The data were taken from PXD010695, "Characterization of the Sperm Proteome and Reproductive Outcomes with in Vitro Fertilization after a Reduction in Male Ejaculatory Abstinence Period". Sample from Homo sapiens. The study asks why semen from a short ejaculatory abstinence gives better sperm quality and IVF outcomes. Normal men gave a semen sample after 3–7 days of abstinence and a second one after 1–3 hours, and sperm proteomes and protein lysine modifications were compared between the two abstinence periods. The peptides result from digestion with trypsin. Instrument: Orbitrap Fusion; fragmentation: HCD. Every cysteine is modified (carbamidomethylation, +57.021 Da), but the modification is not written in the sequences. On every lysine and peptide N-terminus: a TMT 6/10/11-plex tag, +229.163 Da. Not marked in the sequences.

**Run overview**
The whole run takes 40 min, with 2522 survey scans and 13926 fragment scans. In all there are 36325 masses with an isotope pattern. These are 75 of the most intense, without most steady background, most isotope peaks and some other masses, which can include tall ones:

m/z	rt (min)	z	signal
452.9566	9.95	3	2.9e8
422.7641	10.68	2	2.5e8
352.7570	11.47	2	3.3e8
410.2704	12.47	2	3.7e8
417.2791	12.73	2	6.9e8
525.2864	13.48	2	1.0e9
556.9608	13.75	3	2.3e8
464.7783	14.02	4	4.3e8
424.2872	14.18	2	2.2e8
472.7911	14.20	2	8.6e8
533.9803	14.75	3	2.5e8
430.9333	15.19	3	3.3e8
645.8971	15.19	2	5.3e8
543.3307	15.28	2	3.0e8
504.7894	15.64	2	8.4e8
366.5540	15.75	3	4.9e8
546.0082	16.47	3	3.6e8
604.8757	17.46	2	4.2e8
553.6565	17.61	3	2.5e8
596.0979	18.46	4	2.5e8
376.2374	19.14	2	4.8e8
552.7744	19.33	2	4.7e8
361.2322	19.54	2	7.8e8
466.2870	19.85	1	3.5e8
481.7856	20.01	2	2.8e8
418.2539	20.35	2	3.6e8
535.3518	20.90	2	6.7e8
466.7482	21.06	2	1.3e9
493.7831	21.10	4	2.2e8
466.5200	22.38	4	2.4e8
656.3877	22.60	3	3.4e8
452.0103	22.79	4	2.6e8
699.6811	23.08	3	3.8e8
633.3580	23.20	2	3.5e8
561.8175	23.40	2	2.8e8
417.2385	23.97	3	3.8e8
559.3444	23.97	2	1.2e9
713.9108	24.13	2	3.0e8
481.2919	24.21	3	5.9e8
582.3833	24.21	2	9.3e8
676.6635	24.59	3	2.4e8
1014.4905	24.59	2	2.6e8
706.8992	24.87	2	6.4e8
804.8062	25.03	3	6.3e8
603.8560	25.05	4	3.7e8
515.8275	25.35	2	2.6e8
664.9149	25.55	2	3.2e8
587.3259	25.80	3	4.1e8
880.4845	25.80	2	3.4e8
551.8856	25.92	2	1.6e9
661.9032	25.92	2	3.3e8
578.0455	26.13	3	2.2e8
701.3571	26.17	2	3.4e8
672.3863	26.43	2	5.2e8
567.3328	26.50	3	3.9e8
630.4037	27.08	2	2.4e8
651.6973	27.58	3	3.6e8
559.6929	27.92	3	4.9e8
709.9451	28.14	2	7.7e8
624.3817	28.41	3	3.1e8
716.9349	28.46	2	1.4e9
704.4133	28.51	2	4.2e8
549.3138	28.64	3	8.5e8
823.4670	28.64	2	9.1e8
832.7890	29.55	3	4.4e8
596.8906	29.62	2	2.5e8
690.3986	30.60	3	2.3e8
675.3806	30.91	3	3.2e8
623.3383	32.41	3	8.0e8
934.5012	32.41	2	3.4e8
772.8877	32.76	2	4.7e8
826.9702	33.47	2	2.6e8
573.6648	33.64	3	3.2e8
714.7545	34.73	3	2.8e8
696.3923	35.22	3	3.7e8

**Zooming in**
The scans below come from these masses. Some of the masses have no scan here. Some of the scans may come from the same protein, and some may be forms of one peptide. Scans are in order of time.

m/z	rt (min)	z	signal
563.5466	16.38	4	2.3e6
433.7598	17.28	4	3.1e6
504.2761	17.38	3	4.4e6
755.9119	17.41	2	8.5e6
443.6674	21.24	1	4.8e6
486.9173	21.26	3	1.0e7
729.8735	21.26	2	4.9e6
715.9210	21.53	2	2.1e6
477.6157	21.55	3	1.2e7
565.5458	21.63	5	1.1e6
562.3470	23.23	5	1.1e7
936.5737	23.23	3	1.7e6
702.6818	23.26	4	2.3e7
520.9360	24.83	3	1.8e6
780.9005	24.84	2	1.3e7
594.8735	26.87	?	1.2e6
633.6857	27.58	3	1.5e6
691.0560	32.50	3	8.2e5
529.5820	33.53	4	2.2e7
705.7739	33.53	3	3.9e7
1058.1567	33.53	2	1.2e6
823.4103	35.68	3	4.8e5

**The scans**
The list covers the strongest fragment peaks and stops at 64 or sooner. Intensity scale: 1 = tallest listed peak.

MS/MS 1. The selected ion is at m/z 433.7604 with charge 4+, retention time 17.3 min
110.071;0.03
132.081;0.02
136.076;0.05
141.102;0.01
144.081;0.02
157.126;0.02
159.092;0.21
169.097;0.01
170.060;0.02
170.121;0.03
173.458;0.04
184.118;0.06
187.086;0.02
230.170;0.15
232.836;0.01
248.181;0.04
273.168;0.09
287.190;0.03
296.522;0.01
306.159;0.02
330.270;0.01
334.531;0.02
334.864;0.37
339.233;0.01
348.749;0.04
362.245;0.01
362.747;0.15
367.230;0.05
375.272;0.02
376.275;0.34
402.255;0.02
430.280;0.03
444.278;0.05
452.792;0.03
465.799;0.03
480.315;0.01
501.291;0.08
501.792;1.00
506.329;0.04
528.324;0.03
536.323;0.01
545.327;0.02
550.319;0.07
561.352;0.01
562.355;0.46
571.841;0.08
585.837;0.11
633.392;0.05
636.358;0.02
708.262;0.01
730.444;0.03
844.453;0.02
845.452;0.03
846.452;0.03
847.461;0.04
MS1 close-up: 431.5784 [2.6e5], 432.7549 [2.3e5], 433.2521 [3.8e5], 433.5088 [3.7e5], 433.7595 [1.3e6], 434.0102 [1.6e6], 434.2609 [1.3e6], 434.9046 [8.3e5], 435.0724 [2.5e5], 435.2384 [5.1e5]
Potential peptides:
  HKYDPAWK, probability 0.99
From: Gastricsin (PGC, P20142)
Interpreted peaks: 501.792 [b_4 2+], 562.355 [y_2], 334.864 [b_4 3+], 376.275 [y_1], 159.092 [immonium W], 362.747 [b_2 2+], 230.170 [tag ion], 585.837 [b_6 2+], 273.168 [y_2-NH3 2+], 550.319 [b_5 2+], 184.118 [b_1 2+], 633.392 [y_3], 367.230 [b_1], 136.076 [immonium Y], 444.278 [b_3 2+], 730.444 [y_4], 110.071 [immonium H], 636.358 [internal KYD], 545.327 [y_2-NH3], 141.102 [internal PA-CO], 339.233 [a_1], 296.522 [b_3 3+], 169.097 [internal PA]

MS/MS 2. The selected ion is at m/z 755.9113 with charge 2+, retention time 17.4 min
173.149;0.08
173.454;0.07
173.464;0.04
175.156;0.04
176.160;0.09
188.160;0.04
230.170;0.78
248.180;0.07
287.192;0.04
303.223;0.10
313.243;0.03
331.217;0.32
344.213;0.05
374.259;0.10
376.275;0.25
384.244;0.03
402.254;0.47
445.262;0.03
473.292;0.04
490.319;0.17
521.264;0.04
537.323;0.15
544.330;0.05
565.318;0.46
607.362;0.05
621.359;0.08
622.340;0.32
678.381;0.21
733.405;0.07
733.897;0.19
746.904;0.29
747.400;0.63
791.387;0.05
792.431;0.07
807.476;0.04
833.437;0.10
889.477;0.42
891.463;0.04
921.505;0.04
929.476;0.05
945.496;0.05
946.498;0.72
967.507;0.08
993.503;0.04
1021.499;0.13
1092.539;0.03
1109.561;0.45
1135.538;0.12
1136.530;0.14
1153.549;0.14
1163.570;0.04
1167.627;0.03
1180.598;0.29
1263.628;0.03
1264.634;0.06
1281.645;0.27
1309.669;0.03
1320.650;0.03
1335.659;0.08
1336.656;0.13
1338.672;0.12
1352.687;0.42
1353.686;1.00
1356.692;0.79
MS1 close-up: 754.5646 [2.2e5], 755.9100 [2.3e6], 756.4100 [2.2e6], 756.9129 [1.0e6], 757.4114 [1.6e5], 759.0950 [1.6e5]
Potential peptides:
  TAYGPNGMNK, probability 0.99
From: T-complex protein 1 subunit theta (CCT8, P50990)
Interpreted peaks: 230.170 [tag ion], 946.498 [y_7], 747.400 [precursor-NH3 2+], 402.254 [b_2], 565.318 [b_3], 1109.561 [y_8], 889.477 [y_6], 331.217 [b_1], 622.340 [b_4], 746.904 [precursor-H2O 2+], 1180.598 [y_9], 376.275 [y_1], 678.381 [y_4], 490.319 [y_2], 537.323 [a_3], 1021.499 [b_8], 1135.538 [b_9], 303.223 [a_1], 374.259 [a_2], 833.437 [b_6], 621.359 [y_3], 929.476 [y_7-NH3], 1163.570 [y_9-NH3], 473.292 [y_2-NH3], 993.503 [a_8], 1092.539 [y_8-NH3], 384.244 [b_2-H2O]
Further peaks fit a co-eluting peptide: NTVCSLSSGK/2 at m/z 755.92, with 445.262 [b_2], 544.330 [b_3], 607.362 [y_4], 791.387 [b_5], 807.476 [y_6], 967.507 [y_7], 1167.627 [y_9]

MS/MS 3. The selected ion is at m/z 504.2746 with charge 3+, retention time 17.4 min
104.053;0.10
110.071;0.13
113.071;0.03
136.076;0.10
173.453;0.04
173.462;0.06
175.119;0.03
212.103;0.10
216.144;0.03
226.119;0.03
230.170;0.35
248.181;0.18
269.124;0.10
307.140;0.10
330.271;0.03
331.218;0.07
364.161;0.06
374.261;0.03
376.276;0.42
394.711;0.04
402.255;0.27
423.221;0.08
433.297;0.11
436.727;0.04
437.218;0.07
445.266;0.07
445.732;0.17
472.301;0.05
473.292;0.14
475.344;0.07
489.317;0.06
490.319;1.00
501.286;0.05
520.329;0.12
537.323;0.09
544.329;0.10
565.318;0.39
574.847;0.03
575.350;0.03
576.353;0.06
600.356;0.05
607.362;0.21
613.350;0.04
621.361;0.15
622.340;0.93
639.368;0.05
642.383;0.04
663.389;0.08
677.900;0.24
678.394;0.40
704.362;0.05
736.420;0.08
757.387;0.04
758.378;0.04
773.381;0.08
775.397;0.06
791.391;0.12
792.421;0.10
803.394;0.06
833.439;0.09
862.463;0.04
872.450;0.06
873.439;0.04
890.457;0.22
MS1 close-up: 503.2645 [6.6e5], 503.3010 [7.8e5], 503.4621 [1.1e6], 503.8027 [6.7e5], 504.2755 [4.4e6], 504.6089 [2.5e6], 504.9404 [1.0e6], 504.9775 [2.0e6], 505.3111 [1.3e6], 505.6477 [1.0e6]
The same neutral mass as scan 2, at another charge and at about the same time. Recurring here: that scan's b_1, b_2, b_3, b_4, b_6, y_1, y_2 and y_3.
Potential peptides:
  TAYGPNGMNK, probability 0.99
From: T-complex protein 1 subunit theta (CCT8, P50990)
Interpreted peaks: 490.319 [y_2], 622.340 [b_4], 376.276 [y_1], 565.318 [b_3], 230.170 [tag ion], 402.255 [b_2], 890.457 [b_7], 621.361 [y_3], 473.292 [y_2-NH3], 104.053 [immonium M], 269.124 [internal GPN], 212.103 [internal PN], 136.076 [immonium Y], 792.421 [y_5], 537.323 [a_3], 833.439 [b_6], 331.218 [b_1], 775.397 [y_5-NH3], 872.450 [b_7-H2O], 873.439 [b_7-NH3], 862.463 [a_7], 436.727 [y_6-NH3 2+], 374.261 [a_2]

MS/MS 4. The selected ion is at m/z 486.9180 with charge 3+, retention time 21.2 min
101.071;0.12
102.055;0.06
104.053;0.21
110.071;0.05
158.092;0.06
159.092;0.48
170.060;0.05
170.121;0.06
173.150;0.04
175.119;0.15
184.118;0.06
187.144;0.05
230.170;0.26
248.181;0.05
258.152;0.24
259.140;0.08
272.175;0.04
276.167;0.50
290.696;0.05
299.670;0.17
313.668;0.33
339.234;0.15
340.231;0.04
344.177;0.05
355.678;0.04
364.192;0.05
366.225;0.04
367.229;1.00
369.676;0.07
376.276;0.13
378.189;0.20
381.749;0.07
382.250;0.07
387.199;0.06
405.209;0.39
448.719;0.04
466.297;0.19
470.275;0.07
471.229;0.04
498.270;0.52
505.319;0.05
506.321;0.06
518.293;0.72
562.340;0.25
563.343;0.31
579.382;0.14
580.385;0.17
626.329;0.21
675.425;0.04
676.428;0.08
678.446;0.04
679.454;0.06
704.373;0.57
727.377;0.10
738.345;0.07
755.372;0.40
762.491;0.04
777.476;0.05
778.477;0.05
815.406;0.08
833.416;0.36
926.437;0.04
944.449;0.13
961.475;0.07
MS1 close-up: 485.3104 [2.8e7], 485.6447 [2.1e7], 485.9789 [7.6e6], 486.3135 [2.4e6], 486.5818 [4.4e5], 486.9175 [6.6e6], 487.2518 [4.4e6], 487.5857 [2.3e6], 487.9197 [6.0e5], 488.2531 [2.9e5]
Potential peptides:
  HMQEWLETR, probability 0.99
From: Acylphosphatase-1 (ACYP1, P07311)
Interpreted peaks: 367.229 [b_1], 518.293 [y_4], 704.373 [y_5], 498.270 [b_2], 276.167 [y_2], 159.092 [immonium W], 755.372 [b_4], 405.209 [y_3], 833.416 [y_6], 313.668 [b_3 2+], 230.170 [tag ion], 626.329 [b_3], 104.053 [immonium M], 378.189 [b_4 2+], 339.234 [a_1], 175.119 [y_1], 944.449 [y_7-NH3], 101.071 [immonium Q], 727.377 [a_4], 815.406 [y_6-H2O], 259.140 [y_2-NH3], 369.676 [b_4-NH3 2+], 738.345 [b_4-NH3], 961.475 [y_7], 470.275 [a_2], 387.199 [y_3-H2O], 184.118 [b_1 2+], 102.055 [immonium E], 158.092 [y_1-NH3], 344.177 [y_5-NH3 2+], 110.071 [immonium H], 471.229 [b_5 2+]

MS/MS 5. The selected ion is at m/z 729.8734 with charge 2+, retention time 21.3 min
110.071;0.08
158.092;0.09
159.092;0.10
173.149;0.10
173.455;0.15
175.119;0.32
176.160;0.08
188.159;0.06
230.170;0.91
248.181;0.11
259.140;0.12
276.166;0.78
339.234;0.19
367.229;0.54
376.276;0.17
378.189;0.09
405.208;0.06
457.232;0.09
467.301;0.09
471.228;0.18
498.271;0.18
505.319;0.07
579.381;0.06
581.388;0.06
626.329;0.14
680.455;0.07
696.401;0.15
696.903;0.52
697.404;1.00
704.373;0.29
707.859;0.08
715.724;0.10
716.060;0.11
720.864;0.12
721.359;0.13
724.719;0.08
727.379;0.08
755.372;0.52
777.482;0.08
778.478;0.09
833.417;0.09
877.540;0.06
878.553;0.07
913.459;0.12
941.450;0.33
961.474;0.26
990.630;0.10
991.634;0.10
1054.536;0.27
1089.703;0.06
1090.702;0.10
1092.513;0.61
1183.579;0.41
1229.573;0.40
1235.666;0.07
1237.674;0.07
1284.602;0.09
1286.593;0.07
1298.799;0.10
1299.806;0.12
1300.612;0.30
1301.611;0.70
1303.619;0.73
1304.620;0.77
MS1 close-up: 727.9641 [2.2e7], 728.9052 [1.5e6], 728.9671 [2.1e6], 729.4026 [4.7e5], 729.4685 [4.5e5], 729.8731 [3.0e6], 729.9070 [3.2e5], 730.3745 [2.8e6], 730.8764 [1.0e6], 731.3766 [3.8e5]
Same neutral mass as scan 4, in a different charge state and at about the same time. The peaks in common include scan 4's b_4 2+, b_5 2+, y_1, y_2, y_3, y_5, y_6 and y_7.
Potential peptides:
  HMQEWLETR, probability 0.99
From: Acylphosphatase-1 (ACYP1, P07311)
Interpreted peaks: 230.170 [tag ion], 276.166 [y_2], 1092.513 [y_8], 367.229 [b_1], 755.372 [b_4], 1183.579 [b_7], 941.450 [b_5], 175.119 [y_1], 704.373 [y_5], 1054.536 [b_6], 961.474 [y_7], 339.234 [a_1], 471.228 [b_5 2+], 498.271 [b_2], 626.329 [b_3], 721.359 [precursor-NH3 2+], 259.140 [y_2-NH3], 913.459 [a_5], 720.864 [precursor-H2O 2+], 159.092 [immonium W], 158.092 [y_1-NH3], 833.417 [y_6], 378.189 [b_4 2+], 110.071 [immonium H], 727.379 [a_4], 405.208 [y_3]

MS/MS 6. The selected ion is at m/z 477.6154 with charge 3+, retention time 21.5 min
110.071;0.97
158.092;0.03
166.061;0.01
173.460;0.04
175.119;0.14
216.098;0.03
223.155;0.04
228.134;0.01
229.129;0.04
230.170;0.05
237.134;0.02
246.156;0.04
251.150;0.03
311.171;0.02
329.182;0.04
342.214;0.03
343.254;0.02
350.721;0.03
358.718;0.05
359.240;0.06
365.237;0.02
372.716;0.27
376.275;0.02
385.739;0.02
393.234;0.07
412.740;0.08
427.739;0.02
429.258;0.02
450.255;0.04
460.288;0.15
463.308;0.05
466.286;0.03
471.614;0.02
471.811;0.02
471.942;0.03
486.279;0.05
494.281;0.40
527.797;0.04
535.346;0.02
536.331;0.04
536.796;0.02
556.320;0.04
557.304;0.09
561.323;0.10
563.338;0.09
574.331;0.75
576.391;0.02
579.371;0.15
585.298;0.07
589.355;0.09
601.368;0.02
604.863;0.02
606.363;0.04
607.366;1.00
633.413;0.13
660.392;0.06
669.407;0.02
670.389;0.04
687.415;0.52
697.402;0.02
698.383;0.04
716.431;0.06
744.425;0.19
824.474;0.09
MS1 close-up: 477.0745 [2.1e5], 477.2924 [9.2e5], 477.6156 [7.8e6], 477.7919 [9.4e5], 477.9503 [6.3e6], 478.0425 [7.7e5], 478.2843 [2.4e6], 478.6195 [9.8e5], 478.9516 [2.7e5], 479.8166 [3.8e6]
Potential peptides:
  YTLHINTLAR, probability 0.99
From: Polyunsaturated fatty acid lipoxygenase ALOX15B (ALOX15B, O15296)
Interpreted peaks: 607.366 [b_3], 110.071 [immonium H], 574.331 [y_5], 687.415 [y_6], 494.281 [b_2], 372.716 [b_4 2+], 744.425 [b_4], 460.288 [y_4], 579.371 [a_3], 175.119 [y_1], 557.304 [y_5-NH3], 589.355 [b_3-H2O], 824.474 [y_7], 412.740 [y_7 2+], 393.234 [b_1], 716.431 [a_4], 359.240 [y_3], 486.279 [b_6 2+], 230.170 [tag ion], 229.129 [y_2-NH3], 223.155 [internal LH-CO], 527.797 [b_7-H2O 2+], 329.182 [internal INT], 246.156 [y_2], 556.320 [y_5-H2O], 670.389 [y_6-NH3], 158.092 [y_1-NH3], 471.942 [precursor-NH3 3+], 466.286 [a_2], 342.214 [y_3-NH3], 216.098 [internal NT], 251.150 [internal LH], 311.171 [internal INT-H2O], 429.258 [b_5 2+], 365.237 [a_1], 669.407 [y_6-H2O], 471.614 [precursor-H2O 3+], 228.134 [internal IN]

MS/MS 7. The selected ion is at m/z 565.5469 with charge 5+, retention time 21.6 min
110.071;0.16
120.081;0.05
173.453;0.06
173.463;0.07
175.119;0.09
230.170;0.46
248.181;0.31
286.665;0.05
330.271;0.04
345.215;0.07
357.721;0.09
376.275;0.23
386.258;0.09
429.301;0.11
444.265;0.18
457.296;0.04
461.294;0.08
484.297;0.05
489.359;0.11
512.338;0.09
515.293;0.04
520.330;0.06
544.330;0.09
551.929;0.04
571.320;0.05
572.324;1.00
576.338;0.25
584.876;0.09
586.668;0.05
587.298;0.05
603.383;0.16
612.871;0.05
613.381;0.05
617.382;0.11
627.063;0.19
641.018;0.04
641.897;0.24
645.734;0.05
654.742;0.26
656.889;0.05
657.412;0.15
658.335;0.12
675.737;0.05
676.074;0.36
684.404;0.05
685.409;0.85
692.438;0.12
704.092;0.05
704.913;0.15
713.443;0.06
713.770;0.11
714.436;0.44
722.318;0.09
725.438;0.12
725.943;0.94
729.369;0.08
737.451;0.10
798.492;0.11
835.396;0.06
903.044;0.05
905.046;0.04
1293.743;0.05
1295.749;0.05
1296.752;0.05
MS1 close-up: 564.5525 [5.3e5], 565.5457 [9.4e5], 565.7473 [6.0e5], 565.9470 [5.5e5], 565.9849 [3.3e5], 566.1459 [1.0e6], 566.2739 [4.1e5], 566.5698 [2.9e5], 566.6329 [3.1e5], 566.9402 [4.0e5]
Potential peptides:
  VDQIIM[Oxidation]AKPAGGPKPPSGK, probability 0.99
From: T-complex protein 1 subunit theta (CCT8, P50990)
Interpreted peaks: 572.324 [b_3], 725.943 [y_11 2+], 685.409 [b_4], 230.170 [tag ion], 714.436 [y_5], 676.074 [y_14 3+], 576.338 [internal M[Oxidation]AK], 641.897 [y_9 2+], 376.275 [y_1], 627.063 [y_13 3+], 444.265 [b_2], 603.383 [y_12 3+], 657.412 [a_4], 713.770 [y_15 3+], 798.492 [b_5], 617.382 [y_4], 429.301 [internal AK], 737.451 [internal PAGGPK], 544.330 [a_3], 584.876 [y_7 2+], 512.338 [internal GPK], 357.721 [y_5 2+], 520.330 [y_3], 484.297 [y_11 3+], 613.381 [y_8 2+], 704.092 [b_14 3+]

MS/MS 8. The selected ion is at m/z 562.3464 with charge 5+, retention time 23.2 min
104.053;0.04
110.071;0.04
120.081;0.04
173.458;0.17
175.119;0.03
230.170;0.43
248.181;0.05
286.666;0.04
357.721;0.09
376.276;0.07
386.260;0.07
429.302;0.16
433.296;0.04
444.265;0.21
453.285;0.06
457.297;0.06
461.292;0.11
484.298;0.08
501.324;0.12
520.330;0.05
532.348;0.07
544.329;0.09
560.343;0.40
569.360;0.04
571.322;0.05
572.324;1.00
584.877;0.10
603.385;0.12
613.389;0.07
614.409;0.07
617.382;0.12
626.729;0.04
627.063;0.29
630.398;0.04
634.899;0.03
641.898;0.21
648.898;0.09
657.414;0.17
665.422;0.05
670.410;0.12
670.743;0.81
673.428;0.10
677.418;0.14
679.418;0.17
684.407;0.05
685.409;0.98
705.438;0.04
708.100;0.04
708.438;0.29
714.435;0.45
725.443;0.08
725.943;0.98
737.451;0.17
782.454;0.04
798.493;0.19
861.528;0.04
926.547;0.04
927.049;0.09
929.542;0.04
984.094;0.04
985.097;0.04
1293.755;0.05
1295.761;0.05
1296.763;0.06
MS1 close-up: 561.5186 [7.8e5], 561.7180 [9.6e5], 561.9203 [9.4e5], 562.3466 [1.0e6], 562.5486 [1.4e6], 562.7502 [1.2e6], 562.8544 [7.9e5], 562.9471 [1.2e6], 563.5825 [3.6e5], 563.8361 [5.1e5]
Relative to scan 7, the neutral mass is about 16.00 Da lighter. Shared peaks include that scan's y_5 2+, y_7 2+, y_8 2+, y_9 2+, y_11 2+, y_11 3+, y_12 3+ and y_13 3+. Moved by the same mass, divided by the ion's charge: that scan's y_14 3+ to 670.743, y_15 3+ to 708.438.
Potential peptides:
  VDQIIMAKPAGGPKPPSGK, probability 0.99
From: T-complex protein 1 subunit theta (CCT8, P50990)
Interpreted peaks: 572.324 [b_3], 685.409 [b_4], 725.943 [y_11 2+], 670.743 [y_14 3+], 714.435 [y_5], 230.170 [tag ion], 560.343 [internal MAK], 708.438 [y_15 3+], 627.063 [y_13 3+], 641.898 [y_9 2+], 444.265 [b_2], 798.493 [b_5], 679.418 [b_8 2+], 737.451 [internal PAGGPK], 657.414 [a_4], 429.302 [internal AK], 677.418 [y_10 2+], 617.382 [y_4], 603.385 [y_12 3+], 670.410 [b_8-H2O 2+], 584.877 [y_7 2+], 673.428 [internal IMAK], 357.721 [y_5 2+], 544.329 [a_3], 484.298 [y_11 3+], 376.276 [y_1], 613.389 [y_8 2+], 520.330 [y_3], 104.053 [immonium M], 569.360 [internal GGPK], 433.296 [y_2], 929.542 [b_6]

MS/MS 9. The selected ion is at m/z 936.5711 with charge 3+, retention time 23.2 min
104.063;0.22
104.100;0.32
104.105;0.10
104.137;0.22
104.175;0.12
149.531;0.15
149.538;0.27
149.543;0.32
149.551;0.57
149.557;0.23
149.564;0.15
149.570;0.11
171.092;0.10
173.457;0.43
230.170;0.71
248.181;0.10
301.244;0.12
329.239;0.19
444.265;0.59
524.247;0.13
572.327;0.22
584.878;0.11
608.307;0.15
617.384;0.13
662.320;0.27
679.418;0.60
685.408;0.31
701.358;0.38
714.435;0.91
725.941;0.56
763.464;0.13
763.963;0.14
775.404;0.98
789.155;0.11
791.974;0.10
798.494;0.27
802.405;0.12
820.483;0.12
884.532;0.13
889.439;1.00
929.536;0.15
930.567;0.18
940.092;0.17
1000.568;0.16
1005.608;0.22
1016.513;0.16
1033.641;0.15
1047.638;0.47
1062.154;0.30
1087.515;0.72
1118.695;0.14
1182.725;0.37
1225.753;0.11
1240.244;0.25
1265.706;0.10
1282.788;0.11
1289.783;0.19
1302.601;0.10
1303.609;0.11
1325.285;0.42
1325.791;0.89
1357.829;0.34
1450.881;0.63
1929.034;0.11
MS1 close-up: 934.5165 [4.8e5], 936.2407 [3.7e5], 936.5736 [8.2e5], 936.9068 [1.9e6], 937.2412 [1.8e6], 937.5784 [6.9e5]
The same neutral mass as scan 8, in a different charge state and at about the same time. Shared peaks include scan 8's b_4, b_5, b_6, b_8 2+, y_4, y_5, y_7 2+ and y_11 2+.
Potential peptides:
  VDQIIMAKPAGGPKPPSGK, probability 0.99
From: T-complex protein 1 subunit theta (CCT8, P50990)
Interpreted peaks: 714.435 [y_5], 230.170 [tag ion], 1450.881 [y_11], 679.418 [b_8 2+], 444.265 [b_2], 725.941 [y_11 2+], 1047.638 [b_14 2+], 1182.725 [y_17 2+], 1357.829 [b_8], 685.408 [b_4], 1062.154 [y_15 2+], 798.494 [b_5], 1240.244 [y_18 2+], 572.327 [b_3], 1005.608 [y_14 2+], 329.239 [b_1], 930.567 [precursor-H2O 3+], 940.092 [y_13 2+], 1000.568 [b_7], 929.536 [b_6], 1118.695 [y_16 2+], 763.963 [b_10 2+ isotope], 763.464 [b_10 2+], 617.384 [y_4], 820.483 [b_12 2+], 301.244 [a_1], 1282.788 [y_9], 584.878 [y_7 2+], 791.974 [b_11 2+]

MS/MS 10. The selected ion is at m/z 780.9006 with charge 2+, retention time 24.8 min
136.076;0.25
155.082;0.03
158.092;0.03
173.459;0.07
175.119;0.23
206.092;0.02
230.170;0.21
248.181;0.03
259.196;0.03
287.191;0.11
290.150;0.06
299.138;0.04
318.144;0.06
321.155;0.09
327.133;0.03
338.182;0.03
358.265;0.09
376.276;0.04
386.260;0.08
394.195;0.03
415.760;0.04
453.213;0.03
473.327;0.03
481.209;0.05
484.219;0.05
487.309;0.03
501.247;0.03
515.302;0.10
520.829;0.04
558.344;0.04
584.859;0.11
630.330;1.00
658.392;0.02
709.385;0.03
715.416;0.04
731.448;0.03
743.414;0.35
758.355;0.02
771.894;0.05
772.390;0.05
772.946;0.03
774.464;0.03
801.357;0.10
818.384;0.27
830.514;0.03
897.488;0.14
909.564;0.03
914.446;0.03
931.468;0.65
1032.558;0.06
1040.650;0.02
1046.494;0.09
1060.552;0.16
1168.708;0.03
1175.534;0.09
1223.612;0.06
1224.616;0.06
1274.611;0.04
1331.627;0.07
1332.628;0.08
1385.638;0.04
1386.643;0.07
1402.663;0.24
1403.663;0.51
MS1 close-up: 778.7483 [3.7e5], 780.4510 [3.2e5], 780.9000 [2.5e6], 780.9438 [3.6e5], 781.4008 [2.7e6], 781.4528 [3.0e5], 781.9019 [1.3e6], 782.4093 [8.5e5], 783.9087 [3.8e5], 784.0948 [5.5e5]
Potential peptides:
  GVEDIPGYYYR, probability 0.99
From: Polyunsaturated fatty acid lipoxygenase ALOX15B (ALOX15B, O15296)
Interpreted peaks: 630.330 [b_4], 931.468 [y_7], 743.414 [b_5], 818.384 [y_6], 136.076 [immonium Y], 175.119 [y_1], 230.170 [tag ion], 1060.552 [b_8], 897.488 [b_7], 287.191 [b_1], 515.302 [b_3], 801.357 [y_6-NH3], 321.155 [y_2-NH3], 1046.494 [y_8], 1175.534 [y_9], 358.265 [a_2], 386.260 [b_2], 318.144 [internal PGY], 1224.616 [b_9 isotope], 1223.612 [b_9], 1032.558 [a_8], 772.390 [precursor-NH3 2+], 484.219 [y_3-NH3], 481.209 [internal PGYY], 771.894 [precursor-H2O 2+], 299.138 [internal YY-CO], 715.416 [a_5], 1274.611 [y_10], 338.182 [y_2], 158.092 [y_1-NH3], 914.446 [y_7-NH3], 487.309 [a_3], 501.247 [y_3], 259.196 [a_1], 327.133 [internal YY], 155.082 [internal PG]

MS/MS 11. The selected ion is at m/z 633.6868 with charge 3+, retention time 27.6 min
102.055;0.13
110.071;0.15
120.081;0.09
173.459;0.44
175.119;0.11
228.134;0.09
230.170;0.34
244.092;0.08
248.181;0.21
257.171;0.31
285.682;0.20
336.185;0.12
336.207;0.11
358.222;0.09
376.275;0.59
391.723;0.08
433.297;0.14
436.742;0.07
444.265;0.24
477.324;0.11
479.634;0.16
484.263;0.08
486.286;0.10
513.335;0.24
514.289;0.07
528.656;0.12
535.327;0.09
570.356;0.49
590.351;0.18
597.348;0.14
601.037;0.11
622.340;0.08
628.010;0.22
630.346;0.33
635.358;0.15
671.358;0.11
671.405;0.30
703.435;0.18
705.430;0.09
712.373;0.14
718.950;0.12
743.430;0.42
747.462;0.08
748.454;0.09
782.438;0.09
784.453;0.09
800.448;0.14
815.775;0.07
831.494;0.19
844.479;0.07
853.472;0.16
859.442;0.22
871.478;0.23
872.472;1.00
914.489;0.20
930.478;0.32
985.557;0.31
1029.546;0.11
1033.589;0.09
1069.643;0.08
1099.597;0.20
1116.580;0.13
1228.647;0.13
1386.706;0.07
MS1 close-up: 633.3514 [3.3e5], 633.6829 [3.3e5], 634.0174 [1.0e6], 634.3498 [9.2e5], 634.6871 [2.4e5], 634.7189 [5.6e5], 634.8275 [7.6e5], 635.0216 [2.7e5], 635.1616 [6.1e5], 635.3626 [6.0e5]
Potential peptides:
  VDWLELNETGHK, probability 0.99
From: Intraflagellar transport protein 172 homolog (IFT172, Q9UG01)
Interpreted peaks: 872.472 [b_5], 376.275 [y_1], 570.356 [y_3], 743.430 [b_4], 230.170 [tag ion], 630.346 [b_3], 257.171 [y_2 2+], 985.557 [b_6], 671.405 [y_4], 513.335 [y_2], 444.265 [b_2], 628.010 [precursor-NH3 3+], 1099.597 [b_7], 285.682 [y_3 2+], 914.489 [y_6], 110.071 [immonium H], 635.358 [y_9 2+], 800.448 [y_5], 102.055 [immonium E], 1228.647 [b_8], 336.207 [y_4 2+], 228.134 [internal LN], 782.438 [y_5-H2O], 391.723 [y_5-H2O 2+], 244.092 [internal NE], 514.289 [y_7 2+], 844.479 [a_5], 1386.706 [b_10]

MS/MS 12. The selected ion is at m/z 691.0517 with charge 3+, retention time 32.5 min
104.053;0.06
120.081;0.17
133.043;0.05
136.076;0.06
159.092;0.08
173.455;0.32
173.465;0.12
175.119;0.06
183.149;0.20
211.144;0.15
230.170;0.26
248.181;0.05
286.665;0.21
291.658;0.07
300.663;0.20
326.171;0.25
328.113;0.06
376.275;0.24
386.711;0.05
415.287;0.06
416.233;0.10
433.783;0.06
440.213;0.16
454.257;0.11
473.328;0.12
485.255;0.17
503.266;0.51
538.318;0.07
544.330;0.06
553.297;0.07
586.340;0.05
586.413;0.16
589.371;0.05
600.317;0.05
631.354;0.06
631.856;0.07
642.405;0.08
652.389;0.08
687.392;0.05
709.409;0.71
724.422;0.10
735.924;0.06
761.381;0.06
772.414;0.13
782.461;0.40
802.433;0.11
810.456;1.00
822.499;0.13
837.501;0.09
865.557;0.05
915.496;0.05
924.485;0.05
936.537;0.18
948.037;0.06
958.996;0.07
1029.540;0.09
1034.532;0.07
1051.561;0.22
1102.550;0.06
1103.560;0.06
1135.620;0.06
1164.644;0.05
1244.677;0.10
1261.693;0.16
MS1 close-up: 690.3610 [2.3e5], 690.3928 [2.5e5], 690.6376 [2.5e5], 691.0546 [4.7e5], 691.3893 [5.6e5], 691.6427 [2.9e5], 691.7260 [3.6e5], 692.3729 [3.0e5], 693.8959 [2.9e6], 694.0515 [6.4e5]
Potential peptides:
  GESPPLPLDNLGKEF, probability 0.99
From: Polyunsaturated fatty acid lipoxygenase ALOX15B (ALOX15B, O15296)
Interpreted peaks: 810.456 [b_6], 709.409 [y_4], 503.266 [b_3], 782.461 [a_6], 230.170 [tag ion], 326.171 [internal PLD], 1051.561 [y_7], 183.149 [internal PL-CO], 936.537 [y_6], 485.255 [b_3-H2O], 120.081 [immonium F], 440.213 [internal PLDN], 1261.693 [y_9], 211.144 [internal PL], 822.499 [y_5], 1244.677 [y_9-NH3], 416.233 [b_2], 652.389 [y_3], 553.297 [internal PLDNL], 1034.532 [y_7-NH3], 631.856 [y_9 2+ isotope], 544.330 [internal GKE], 631.354 [y_9 2+], 415.287 [internal GK], 1135.620 [b_9], 600.317 [b_4], 1164.644 [y_8]

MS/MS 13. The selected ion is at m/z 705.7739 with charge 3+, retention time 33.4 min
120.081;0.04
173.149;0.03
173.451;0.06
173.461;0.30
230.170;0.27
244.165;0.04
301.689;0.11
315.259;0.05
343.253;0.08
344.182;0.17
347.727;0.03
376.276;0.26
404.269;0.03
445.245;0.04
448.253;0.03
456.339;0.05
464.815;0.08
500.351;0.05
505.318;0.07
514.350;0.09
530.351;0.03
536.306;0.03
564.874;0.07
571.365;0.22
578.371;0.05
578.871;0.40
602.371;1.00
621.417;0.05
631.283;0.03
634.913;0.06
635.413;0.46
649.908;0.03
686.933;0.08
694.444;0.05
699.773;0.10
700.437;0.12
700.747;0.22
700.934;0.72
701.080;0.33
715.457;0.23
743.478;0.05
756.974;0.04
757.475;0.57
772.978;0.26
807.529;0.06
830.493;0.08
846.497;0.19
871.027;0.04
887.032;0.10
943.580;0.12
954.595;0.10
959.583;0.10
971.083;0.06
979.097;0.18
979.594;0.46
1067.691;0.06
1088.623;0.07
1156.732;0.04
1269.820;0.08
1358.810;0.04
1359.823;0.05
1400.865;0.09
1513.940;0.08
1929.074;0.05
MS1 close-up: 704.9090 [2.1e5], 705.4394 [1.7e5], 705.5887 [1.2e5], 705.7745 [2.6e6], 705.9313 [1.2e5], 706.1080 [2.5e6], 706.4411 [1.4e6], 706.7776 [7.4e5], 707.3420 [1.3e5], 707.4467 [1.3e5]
Potential peptides:
  LLDKVELMLPEK, probability 0.99
From: Mitochondrial pyruvate carrier 2 (MPC2, O95563)
Interpreted peaks: 602.371 [y_3], 700.934 [b_8 2+], 757.475 [b_9 2+], 635.413 [b_7 2+], 578.871 [b_6 2+], 230.170 [tag ion], 772.978 [y_9 2+], 376.276 [y_1], 715.457 [y_4], 571.365 [b_3], 846.497 [y_5], 301.689 [y_3 2+], 887.032 [y_11 2+], 699.773 [precursor-H2O 3+], 959.583 [y_6], 1400.865 [b_8], 514.350 [b_5 2+], 343.253 [b_1], 1269.820 [b_7], 1513.940 [b_9], 830.493 [y_10 2+], 464.815 [b_4 2+], 1088.623 [y_7], 505.318 [y_2], 315.259 [a_1], 456.339 [b_2], 1156.732 [b_6], 536.306 [y_7-NH3 2+]

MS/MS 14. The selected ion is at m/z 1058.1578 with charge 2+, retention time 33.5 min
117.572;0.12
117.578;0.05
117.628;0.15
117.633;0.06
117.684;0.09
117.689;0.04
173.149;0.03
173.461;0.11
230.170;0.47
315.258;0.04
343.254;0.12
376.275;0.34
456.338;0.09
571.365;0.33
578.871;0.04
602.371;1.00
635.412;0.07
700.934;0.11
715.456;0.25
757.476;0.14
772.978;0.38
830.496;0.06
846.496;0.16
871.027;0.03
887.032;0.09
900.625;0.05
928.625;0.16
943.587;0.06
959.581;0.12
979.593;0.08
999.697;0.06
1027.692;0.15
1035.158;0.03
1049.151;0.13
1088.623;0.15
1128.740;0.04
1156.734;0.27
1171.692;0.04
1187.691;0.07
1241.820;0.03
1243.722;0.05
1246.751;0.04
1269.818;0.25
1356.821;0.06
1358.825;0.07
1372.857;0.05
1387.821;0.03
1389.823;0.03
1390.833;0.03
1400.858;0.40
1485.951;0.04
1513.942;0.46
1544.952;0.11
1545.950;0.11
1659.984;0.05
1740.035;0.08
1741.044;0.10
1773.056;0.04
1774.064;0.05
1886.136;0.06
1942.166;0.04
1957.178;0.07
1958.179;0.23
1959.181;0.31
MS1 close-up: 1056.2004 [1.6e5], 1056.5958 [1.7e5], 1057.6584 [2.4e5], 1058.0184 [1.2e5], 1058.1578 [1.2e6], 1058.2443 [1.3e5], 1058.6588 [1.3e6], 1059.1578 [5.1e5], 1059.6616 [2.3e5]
The same neutral mass as scan 13, in a different charge state and at about the same time. Shared peaks include that scan's y_3, y_4, y_5, y_6, y_7, y_9 2+, y_10 2+ and y_11 2+.
Potential peptides:
  LLDKVELMLPEK, probability 0.99
From: Mitochondrial pyruvate carrier 2 (MPC2, O95563)
Interpreted peaks: 602.371 [y_3], 230.170 [tag ion], 1513.942 [b_9], 1400.858 [b_8], 772.978 [y_9 2+], 376.275 [y_1], 571.365 [b_3], 1156.734 [b_6], 715.456 [y_4], 1269.818 [b_7], 928.625 [b_4], 846.496 [y_5], 1088.623 [y_7], 1027.692 [b_5], 757.476 [b_9 2+], 1049.151 [precursor-H2O 2+], 343.254 [b_1], 959.581 [y_6], 1545.950 [y_9 isotope], 700.934 [b_8 2+], 1544.952 [y_9], 1741.044 [b_11 isotope], 887.032 [y_11 2+], 456.338 [b_2], 1740.035 [b_11], 1187.691 [y_8], 635.412 [b_7 2+], 830.496 [y_10 2+], 999.697 [a_5], 1372.857 [a_8], 1774.064 [y_11 isotope], 900.625 [a_4], 1659.984 [y_10], 1485.951 [a_9], 315.258 [a_1], 578.871 [b_6 2+], 1128.740 [a_6], 1773.056 [y_11], 1241.820 [a_7]

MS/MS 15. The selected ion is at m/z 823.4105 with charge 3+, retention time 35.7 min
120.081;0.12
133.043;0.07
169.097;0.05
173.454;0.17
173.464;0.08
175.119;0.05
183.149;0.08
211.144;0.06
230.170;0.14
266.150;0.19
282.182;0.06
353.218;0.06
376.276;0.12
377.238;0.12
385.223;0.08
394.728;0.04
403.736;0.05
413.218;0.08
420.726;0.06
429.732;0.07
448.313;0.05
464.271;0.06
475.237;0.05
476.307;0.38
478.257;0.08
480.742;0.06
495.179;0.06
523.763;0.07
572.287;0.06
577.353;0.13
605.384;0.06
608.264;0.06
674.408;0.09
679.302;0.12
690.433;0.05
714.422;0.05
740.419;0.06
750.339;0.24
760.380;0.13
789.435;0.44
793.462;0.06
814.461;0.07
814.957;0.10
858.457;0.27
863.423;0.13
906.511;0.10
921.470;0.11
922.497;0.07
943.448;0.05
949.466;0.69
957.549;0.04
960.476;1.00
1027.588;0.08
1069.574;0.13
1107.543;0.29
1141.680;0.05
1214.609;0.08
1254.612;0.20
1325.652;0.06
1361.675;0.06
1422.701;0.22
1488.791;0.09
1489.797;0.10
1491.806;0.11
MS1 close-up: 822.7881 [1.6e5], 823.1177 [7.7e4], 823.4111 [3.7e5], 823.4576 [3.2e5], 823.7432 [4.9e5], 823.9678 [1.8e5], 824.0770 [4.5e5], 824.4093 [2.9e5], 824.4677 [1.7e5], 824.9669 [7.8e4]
Potential peptides:
  FVPTDCPPAFFPLAAICCR, probability 0.99
From: LIM domain kinase 2 (LIMK2, P53671)
Interpreted peaks: 960.476 [y_8], 949.466 [b_6], 789.435 [b_5], 476.307 [b_2], 1107.543 [y_9], 750.339 [y_6], 1422.701 [y_12], 1254.612 [y_10], 266.150 [internal PPA], 230.170 [tag ion], 760.380 [y_13 2+], 863.423 [y_7], 679.302 [y_5], 120.081 [immonium F], 377.238 [b_1], 921.470 [a_6], 674.408 [b_4], 1214.609 [b_9], 413.218 [internal PPAF], 183.149 [internal PL-CO], 133.043 [immonium C(cam)], 282.182 [internal PLA], 211.144 [internal PL], 480.742 [y_8 2+], 1325.652 [y_11], 608.264 [y_4], 1361.675 [b_10], 353.218 [internal PLAA], 495.179 [y_3], 448.313 [a_2], 943.448 [y_8-NH3], 169.097 [internal PA], 175.119 [y_1]
Further peaks fit a co-eluting peptide: SFLYSELSNK/2 at m/z 823.47, with 376.276 [y_1], 464.271 [b_2], 577.353 [b_3], 690.433 [y_4], 740.419 [b_4], 906.511 [y_6], 1069.574 [b_7]

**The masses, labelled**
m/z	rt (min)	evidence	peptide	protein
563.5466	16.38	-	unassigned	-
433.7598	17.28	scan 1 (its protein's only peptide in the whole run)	HKYDPAWK	PGC (rests on one peptide)
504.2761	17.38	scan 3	TAYGPNGMNK	CCT8
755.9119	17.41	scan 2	TAYGPNGMNK	CCT8
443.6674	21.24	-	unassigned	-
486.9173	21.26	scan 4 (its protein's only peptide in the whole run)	HMQEWLETR	ACYP1 (rests on one peptide)
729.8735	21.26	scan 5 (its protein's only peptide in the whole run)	HMQEWLETR	ACYP1 (rests on one peptide)
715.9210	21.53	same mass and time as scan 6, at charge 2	YTLHINTLAR	ALOX15B
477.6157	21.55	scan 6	YTLHINTLAR	ALOX15B
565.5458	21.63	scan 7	VDQIIM[Oxidation]AKPAGGPKPPSGK	CCT8
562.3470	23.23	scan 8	VDQIIMAKPAGGPKPPSGK	CCT8
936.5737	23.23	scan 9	VDQIIMAKPAGGPKPPSGK	CCT8
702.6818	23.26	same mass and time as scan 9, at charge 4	VDQIIMAKPAGGPKPPSGK	CCT8
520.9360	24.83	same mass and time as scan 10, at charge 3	GVEDIPGYYYR	ALOX15B
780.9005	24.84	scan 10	GVEDIPGYYYR	ALOX15B
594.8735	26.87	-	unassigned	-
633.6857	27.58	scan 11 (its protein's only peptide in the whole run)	VDWLELNETGHK	IFT172 (rests on one peptide)
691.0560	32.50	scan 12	GESPPLPLDNLGKEF	ALOX15B
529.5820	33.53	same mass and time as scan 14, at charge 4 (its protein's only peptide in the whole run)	LLDKVELMLPEK	MPC2 (rests on one peptide)
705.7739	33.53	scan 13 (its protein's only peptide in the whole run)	LLDKVELMLPEK	MPC2 (rests on one peptide)
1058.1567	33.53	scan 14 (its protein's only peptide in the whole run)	LLDKVELMLPEK	MPC2 (rests on one peptide)
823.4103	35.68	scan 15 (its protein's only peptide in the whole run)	FVPTDCPPAFFPLAAICCR	LIMK2 (rests on one peptide)

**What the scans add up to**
- Scans 2, 3, 7, 8 and 9: 2 peptides of T-complex protein 1 subunit theta (CCT8, P50990). These scans cover residues 45-54 and 521-539 of its 548 residues.
- Scans 6, 10 and 12: 3 peptides of Polyunsaturated fatty acid lipoxygenase ALOX15B (ALOX15B, O15296). These scans cover residues 31-45, 408-417 and 464-474 of its 676 residues.